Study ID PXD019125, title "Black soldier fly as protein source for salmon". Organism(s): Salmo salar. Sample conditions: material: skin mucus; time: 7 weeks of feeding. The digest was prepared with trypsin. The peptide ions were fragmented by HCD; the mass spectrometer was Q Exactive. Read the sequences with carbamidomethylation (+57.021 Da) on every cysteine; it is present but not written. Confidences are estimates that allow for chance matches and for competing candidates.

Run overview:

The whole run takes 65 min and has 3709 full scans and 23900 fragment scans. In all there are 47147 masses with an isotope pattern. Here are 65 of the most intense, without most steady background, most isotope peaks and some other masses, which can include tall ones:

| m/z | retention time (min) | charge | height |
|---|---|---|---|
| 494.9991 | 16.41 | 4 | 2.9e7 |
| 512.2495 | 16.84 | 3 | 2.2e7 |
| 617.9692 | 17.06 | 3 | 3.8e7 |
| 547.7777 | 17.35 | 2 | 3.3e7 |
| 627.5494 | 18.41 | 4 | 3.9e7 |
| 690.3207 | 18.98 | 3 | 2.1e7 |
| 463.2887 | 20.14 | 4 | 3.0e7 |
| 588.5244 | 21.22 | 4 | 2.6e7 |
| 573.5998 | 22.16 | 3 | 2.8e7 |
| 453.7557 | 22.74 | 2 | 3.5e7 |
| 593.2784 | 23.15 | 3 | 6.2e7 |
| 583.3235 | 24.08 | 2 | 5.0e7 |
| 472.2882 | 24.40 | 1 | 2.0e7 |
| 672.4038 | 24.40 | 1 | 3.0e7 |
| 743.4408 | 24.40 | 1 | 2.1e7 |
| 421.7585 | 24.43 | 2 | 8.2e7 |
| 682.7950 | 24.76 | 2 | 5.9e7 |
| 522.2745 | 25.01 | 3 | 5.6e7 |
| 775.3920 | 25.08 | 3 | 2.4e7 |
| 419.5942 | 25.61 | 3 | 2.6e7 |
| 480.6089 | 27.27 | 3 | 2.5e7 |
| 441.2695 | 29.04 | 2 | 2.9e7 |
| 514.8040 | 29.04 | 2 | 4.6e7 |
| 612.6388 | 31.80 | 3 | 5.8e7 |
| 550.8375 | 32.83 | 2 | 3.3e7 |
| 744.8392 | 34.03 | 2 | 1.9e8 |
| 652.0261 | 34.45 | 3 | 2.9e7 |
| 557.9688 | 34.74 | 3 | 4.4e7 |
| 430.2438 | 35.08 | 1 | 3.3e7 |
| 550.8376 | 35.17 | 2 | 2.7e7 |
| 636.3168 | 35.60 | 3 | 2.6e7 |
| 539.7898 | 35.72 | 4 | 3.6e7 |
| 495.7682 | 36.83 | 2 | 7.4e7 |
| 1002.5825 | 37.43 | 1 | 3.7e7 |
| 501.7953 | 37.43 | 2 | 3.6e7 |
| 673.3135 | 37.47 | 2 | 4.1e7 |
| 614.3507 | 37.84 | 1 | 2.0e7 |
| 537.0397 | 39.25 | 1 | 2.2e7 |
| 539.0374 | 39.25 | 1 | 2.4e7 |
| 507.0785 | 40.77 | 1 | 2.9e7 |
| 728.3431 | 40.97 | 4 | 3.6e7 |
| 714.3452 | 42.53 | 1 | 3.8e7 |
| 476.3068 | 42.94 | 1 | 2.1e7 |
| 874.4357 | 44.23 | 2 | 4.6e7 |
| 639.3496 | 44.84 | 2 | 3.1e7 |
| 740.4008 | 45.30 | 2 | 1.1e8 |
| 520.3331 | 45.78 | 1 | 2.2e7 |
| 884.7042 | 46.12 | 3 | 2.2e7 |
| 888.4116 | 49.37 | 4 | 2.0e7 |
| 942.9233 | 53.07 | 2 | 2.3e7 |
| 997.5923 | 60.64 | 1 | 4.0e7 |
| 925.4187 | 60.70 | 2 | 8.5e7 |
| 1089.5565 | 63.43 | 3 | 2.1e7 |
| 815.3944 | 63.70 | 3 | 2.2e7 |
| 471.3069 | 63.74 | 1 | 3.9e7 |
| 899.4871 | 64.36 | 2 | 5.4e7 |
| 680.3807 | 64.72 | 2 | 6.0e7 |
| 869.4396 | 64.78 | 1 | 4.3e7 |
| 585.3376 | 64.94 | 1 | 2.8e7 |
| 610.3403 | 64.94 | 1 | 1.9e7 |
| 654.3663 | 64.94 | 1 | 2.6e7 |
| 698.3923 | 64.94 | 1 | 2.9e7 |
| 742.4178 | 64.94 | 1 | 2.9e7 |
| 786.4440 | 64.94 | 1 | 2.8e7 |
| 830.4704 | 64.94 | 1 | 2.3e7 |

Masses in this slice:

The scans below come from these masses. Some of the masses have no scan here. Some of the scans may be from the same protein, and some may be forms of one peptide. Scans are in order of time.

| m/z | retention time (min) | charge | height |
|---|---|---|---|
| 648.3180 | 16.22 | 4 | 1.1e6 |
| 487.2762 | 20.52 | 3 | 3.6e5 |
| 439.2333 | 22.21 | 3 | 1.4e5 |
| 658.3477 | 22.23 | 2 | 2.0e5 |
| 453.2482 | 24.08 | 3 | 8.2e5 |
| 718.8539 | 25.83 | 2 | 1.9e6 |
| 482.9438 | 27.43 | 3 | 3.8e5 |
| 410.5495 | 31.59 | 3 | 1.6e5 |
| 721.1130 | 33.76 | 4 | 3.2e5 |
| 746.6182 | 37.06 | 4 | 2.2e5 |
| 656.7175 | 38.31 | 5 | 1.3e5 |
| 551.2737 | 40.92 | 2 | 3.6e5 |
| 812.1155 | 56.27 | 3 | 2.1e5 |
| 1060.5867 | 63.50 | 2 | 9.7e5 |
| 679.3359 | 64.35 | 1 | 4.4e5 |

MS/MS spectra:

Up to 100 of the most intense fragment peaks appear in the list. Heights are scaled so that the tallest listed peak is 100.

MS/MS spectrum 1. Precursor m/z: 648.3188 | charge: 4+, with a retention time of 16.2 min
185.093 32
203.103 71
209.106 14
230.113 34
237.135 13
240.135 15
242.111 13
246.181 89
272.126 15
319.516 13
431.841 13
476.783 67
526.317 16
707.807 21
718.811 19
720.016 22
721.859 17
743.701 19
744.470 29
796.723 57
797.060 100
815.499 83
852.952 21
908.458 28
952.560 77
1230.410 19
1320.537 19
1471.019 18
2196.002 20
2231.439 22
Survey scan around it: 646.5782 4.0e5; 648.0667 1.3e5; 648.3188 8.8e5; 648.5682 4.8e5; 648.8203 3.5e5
Best hit: TTSAAMGHQHDNTGEVHALQKEVK picked at isotope +1
Chance of being right: 90%
Interpreted peaks: 246.181 = y2+, 744.470 = y6+, 815.499 = y7+, 952.560 = y8+, 476.783 = y8++, 526.317 = y9++, 720.016 = y19+++, 743.701 = y20+++, 203.103 = b2+, 908.458 = y16-NH3++, 185.093 = b2-H2O+, 272.126 = b3-H2O+, 209.106 = int HA, 230.113 = int SAA, 237.135 = int VH

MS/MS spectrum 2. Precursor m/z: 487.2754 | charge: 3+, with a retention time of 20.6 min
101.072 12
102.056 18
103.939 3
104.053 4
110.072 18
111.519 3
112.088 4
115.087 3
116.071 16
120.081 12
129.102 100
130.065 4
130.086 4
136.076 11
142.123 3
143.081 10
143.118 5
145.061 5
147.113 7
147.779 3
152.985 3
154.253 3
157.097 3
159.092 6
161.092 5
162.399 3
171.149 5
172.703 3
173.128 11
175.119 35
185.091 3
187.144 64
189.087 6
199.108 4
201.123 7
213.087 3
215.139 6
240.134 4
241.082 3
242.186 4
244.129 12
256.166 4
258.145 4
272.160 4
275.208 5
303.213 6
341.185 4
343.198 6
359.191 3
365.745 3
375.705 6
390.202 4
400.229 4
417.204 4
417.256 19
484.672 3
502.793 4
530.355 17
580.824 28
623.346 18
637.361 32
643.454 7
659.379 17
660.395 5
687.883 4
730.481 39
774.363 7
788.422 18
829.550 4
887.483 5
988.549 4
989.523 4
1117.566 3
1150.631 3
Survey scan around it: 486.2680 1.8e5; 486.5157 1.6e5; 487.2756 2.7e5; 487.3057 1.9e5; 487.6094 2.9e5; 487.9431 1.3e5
Best hit: TLKETVEELNKR
Chance of being right: 99%
Interpreted peaks: 175.119 = y1+, 303.213 = y2+, 417.256 = y3+, 659.379 = y5+, 788.422 = y6+, 887.483 = y7+, 988.549 = y8+, 1117.566 = y9+, 623.346 = y10++, 215.139 = b2+, 400.229 = y3-NH3+, 187.144 = a2+, 359.191 = int KET, 102.056 = immonium E, 112.088 = immonium R-NH3
Probable co-eluting peptide: SGVSLAALKK [z=2] - 145.061 = b2+, 147.113 = y1+, 244.129 = b3+, 275.208 = y2+, 643.454 = y6+, 730.481 = y7+, 829.550 = y8+

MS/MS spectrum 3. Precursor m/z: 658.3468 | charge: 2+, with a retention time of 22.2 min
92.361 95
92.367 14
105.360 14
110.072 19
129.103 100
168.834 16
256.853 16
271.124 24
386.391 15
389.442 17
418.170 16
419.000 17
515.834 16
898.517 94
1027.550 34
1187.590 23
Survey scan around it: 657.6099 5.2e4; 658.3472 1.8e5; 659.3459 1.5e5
Best hit: KCEPVVMTVPR
Chance of being right: 90%
Interpreted peaks: 898.517 = y8+, 1027.550 = y9+, 1187.590 = y10+, 418.170 = b3+, 271.124 = b2-H2O+

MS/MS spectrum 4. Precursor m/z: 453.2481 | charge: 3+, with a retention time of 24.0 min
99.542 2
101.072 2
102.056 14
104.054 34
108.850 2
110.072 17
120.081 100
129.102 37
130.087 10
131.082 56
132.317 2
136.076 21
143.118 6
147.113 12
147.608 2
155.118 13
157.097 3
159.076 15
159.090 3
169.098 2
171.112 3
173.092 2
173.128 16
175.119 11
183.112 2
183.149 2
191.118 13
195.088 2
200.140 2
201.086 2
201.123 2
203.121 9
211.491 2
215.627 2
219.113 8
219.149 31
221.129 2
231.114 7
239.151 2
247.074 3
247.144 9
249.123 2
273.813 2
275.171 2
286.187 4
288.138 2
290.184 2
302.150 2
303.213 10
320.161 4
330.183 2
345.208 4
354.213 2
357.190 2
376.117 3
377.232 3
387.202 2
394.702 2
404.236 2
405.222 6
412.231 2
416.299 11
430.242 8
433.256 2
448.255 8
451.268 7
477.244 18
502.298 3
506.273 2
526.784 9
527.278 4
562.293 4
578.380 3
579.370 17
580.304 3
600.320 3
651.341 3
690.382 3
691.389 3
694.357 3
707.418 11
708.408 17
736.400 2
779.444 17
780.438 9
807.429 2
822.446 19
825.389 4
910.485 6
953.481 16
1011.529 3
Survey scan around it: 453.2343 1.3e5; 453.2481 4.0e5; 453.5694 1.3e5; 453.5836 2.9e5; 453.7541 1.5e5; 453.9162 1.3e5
Best hit: KAFTMAEYLRK
Chance of being right: 99%
Interpreted peaks: 147.113 = y1+, 303.213 = y2+, 416.299 = y3+, 579.370 = y4+, 290.184 = y4++, 708.408 = y5+, 779.444 = y6+, 910.485 = y7+, 1011.529 = y8+, 506.273 = y8++, 200.140 = b2+, 448.255 = b4+, 129.102 = y1-H2O+, 130.087 = y1-NH3+, 286.187 = y2-NH3+, 690.382 = y5-H2O+, 691.389 = y5-NH3+, 183.112 = b2-NH3+, 330.183 = b3-NH3+, 430.242 = b4-H2O+, 215.627 = b4-H2O++, 302.150 = int AFT-H2O, 320.161 = int AFT, 433.256 = int YLR, 102.056 = immonium E, 104.054 = immonium M, 120.081 = immonium F, 136.076 = immonium Y

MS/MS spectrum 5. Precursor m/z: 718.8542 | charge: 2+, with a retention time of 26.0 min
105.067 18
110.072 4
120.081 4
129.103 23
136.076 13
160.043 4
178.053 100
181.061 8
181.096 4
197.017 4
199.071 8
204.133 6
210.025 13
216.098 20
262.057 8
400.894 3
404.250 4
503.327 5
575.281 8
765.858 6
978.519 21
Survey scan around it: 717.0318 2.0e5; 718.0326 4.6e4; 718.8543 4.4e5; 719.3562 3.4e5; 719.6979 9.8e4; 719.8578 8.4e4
Best hit: SQGGEPTYNVSIGK
Chance of being right: 45%
Could also be: SQGGEPTYNVTVGK, probability 45%
The evidence is split between these peptides.
Interpreted peaks (first sequence): 204.133 = y2+, 404.250 = y4+, 503.327 = y5+, 978.519 = y9+, 216.098 = b2+, 129.103 = y1-H2O+, 199.071 = b2-NH3+, 575.281 = int PTYNV, 136.076 = immonium Y

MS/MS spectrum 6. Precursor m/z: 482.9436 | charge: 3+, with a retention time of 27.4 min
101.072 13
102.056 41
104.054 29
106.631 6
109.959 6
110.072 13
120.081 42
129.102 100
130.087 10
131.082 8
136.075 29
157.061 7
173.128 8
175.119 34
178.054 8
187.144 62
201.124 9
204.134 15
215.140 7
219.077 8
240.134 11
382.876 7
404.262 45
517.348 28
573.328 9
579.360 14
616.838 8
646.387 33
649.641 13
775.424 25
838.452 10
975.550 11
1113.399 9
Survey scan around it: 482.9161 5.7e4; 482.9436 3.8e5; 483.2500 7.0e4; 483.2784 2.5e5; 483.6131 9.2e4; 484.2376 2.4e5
Best hit: TLKETVEELTKR
Chance of being right: 99%
Interpreted peaks: 175.119 = y1+, 404.262 = y3+, 517.348 = y4+, 646.387 = y5+, 775.424 = y6+, 975.550 = y8+, 616.838 = y10++, 215.140 = b2+, 573.328 = b5+, 187.144 = a2+, 102.056 = immonium E

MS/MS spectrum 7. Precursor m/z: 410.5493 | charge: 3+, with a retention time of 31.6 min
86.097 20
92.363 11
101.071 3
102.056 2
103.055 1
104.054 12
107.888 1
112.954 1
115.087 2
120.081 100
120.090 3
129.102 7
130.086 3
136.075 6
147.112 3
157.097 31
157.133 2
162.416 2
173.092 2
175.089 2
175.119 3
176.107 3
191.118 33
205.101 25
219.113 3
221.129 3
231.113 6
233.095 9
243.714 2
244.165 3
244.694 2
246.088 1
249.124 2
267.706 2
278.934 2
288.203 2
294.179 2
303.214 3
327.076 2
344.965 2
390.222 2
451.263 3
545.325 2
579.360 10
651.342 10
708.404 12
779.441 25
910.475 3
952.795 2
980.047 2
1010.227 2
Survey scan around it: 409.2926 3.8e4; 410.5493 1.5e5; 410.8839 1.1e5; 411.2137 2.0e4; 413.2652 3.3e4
Against scan 4, this peptide measures about 128.10 Da lighter. The peaks in common include that scan's y1+, y2+, y4+, y5+, y6+ and y7+.
Best hit: AFTMAEYLRK
Chance of being right: 98%
Interpreted peaks: 147.112 = y1+, 303.214 = y2+, 579.360 = y4+, 708.404 = y5+, 779.441 = y6+, 390.222 = y6++, 910.475 = y7+, 219.113 = b2+, 129.102 = y1-H2O+, 130.086 = y1-NH3+, 191.118 = a2+, 205.101 = int TM-CO, 221.129 = int FT-CO, 231.113 = int FT-H2O, 233.095 = int TM, 249.124 = int FT, 86.097 = immonium L/I, 102.056 = immonium E, 104.054 = immonium M, 120.081 = immonium F, 136.075 = immonium Y

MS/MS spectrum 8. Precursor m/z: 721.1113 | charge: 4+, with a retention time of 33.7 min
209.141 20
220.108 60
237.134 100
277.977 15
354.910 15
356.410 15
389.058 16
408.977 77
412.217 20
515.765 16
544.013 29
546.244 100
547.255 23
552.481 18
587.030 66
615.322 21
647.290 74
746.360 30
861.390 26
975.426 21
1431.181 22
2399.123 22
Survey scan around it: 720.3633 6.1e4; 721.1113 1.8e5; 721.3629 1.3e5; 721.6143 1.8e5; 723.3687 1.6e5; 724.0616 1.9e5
Best hit: VHPEGKFVVDVDKNIDINDVTPNCR picked at isotope +1
Chance of being right: 70%
Could also be: VHPEGKFVVDVDKN(+0.98)IDINDVTPNCR, probability 20%
The 1 Da shift has two readings: isotope or deamidation.
Interpreted peaks (first sequence): 546.244 = y4+, 647.290 = y5+, 746.360 = y6+, 861.390 = y7+, 975.426 = y8+, 237.134 = b2+, 209.141 = a2+, 412.217 = int PEGK

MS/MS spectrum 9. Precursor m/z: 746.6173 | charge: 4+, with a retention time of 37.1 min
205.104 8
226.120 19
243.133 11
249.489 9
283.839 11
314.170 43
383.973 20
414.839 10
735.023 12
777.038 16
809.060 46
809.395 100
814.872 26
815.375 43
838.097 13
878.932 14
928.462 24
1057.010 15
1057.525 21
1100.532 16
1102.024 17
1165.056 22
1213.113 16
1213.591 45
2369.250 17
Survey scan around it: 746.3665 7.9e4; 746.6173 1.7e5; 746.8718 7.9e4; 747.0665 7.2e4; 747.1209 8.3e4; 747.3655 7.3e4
Best hit: IAELMPGASGAEVKGVCTESGMYALRER picked at isotope +1
Chance of being right: 90%
Interpreted peaks: 814.872 = y14++, 878.932 = y15++, 928.462 = y16++, 1057.010 = y19++, 1100.532 = y20++, 809.060 = y23+++, 314.170 = b3+, 226.120 = int PGA, 809.395 = y23+++ 13C, 815.375 = y14++ 13C

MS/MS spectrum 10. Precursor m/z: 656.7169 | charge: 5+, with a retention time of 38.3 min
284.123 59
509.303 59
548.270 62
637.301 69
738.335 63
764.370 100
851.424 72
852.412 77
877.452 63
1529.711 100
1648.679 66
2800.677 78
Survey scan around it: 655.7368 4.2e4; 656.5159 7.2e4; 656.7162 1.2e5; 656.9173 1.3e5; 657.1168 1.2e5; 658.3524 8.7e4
Best hit: IDSVHPDLIYSACWNRDGSQILTSCKDK picked at isotope +1
Chance of being right: 60%
Interpreted peaks: 637.301 = y5+, 738.335 = y6+, 851.424 = y7+, 764.370 = b7+, 877.452 = b8+

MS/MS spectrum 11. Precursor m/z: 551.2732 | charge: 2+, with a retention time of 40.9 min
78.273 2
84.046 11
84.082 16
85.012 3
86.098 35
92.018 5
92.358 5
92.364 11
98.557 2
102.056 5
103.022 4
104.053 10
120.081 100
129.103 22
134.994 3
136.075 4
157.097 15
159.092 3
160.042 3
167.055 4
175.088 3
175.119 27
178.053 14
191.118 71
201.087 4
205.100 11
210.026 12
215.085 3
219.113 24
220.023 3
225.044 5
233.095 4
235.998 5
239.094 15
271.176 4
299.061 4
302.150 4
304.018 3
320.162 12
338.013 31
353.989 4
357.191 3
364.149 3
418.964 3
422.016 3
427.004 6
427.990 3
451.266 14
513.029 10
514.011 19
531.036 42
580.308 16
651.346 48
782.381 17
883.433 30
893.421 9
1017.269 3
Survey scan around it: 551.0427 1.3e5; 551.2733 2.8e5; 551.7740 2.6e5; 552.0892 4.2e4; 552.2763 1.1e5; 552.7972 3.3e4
Against scan 7, this peptide measures about 128.09 Da lighter. Recurring here: that scan's b2+. Moved by the same mass: scan 7's y2+ to 175.119 (y1+ here), y4+ to 451.266 (y3+ here), y5+ to 580.308 (y4+ here), y6+ to 651.346 (y5+ here), y7+ to 782.381 (y6+ here).
Best hit: AFTMAEYLR
Chance of being right: 99%
Interpreted peaks: 175.119 = y1+, 451.266 = y3+, 580.308 = y4+, 651.346 = y5+, 782.381 = y6+, 883.433 = y7+, 219.113 = b2+, 320.162 = b3+, 271.176 = y2-NH3+, 302.150 = b3-H2O+, 191.118 = a2+, 201.087 = int AE, 205.100 = int TM-CO, 215.085 = int TM-H2O, 233.095 = int TM, 364.149 = int AEY, 84.046 = immonium E-H2O, 86.098 = immonium L/I, 102.056 = immonium E, 104.053 = immonium M, 120.081 = immonium F, 136.075 = immonium Y

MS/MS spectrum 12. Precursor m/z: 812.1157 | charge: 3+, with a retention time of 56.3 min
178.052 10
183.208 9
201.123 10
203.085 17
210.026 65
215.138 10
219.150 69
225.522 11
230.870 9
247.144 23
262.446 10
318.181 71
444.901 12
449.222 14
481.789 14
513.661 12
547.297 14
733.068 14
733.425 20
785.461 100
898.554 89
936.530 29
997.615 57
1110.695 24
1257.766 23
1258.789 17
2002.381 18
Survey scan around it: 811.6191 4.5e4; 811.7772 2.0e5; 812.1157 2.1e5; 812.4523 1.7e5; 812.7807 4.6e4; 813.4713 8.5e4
Best hit: FVAMIVDASGGGAFLVLPLNKTGR picked at isotope +1
Chance of being right: 90%
Interpreted peaks: 785.461 = y7+, 898.554 = y8+, 997.615 = y9+, 1110.695 = y10+, 1257.766 = y11+, 936.530 = y19++, 247.144 = b2+, 318.181 = b3+, 449.222 = b4+, 219.150 = a2+, 203.085 = int AM

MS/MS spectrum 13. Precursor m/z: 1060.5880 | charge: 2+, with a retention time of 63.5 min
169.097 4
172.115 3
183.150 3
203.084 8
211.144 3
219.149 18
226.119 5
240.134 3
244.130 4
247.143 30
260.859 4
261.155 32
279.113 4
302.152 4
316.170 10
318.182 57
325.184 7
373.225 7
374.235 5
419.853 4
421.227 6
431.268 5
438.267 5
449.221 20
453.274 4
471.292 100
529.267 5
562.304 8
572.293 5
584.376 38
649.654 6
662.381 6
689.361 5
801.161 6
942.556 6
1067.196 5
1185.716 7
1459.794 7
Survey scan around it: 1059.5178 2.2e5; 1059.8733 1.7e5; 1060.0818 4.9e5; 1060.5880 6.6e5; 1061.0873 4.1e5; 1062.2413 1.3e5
Best hit: FVAMIVDASGGGAFLVLPLNK picked at isotope +1
Chance of being right: 90%
Interpreted peaks: 261.155 = y2+, 374.235 = y3+, 471.292 = y4+, 584.376 = y5+, 247.143 = b2+, 318.182 = b3+, 449.221 = b4+, 562.304 = b5+, 244.130 = y2-NH3+, 219.149 = a2+, 421.227 = a4+, 183.150 = int LP-CO, 203.084 = int AM, 211.144 = int LP, 302.152 = int VAM, 316.170 = int AMI, 325.184 = int PLN, 431.268 = int AFLV, 438.267 = int LPLN

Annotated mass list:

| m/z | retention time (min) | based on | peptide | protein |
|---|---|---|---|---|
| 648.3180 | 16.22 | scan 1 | TTSAAMGHQHDNTGEVHALQKEVK picked at isotope +1 | cor1a |
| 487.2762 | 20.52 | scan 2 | TLKETVEELNKR | cor1a |
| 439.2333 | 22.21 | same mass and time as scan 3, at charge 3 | KCEPVVMTVPR | cor1a |
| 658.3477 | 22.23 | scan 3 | KCEPVVMTVPR | cor1a |
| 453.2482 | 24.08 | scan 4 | KAFTMAEYLRK | PROF2 |
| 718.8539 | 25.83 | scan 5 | SQGGEPTYNVSIGK (only a guess) | - |
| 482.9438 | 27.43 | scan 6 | TLKETVEELTKR | a variant or close relative of cor1a |
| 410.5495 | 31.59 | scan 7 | AFTMAEYLRK | PROF2 |
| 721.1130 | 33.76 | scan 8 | VHPEGKFVVDVDKNIDINDVTPNCR picked at isotope +1 (uncertain) | psmc5 |
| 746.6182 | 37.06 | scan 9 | IAELMPGASGAEVKGVCTESGMYALRER picked at isotope +1 | psmc5 |
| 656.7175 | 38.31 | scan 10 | IDSVHPDLIYSACWNRDGSQILTSCKDK picked at isotope +1 (uncertain) | cor1a, if the peptide is right |
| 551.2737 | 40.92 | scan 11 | AFTMAEYLR | PROF2 |
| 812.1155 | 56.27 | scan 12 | FVAMIVDASGGGAFLVLPLNKTGR picked at isotope +1 | cor1a |
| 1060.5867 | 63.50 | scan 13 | FVAMIVDASGGGAFLVLPLNK picked at isotope +1 | cor1a |
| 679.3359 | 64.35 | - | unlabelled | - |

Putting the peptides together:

- Scans 1, 2, 3, 6, 12 and 13: 6 peptides of Coronin (cor1a, A0A1S3S330) or of its close relatives. Scan 10 may belong here too.
- Scans 4, 7 and 11: 3 peptides of Profilin (PROF2, B5XDX4). These scans cover residues 126-136 of its 139 residues.
- Scans 8 and 9: 2 peptides of 26S proteasome regulatory subunit 8 (psmc5, A0A1S3NG55). These scans cover residues 90-114 and 348-375 of its 407 residues.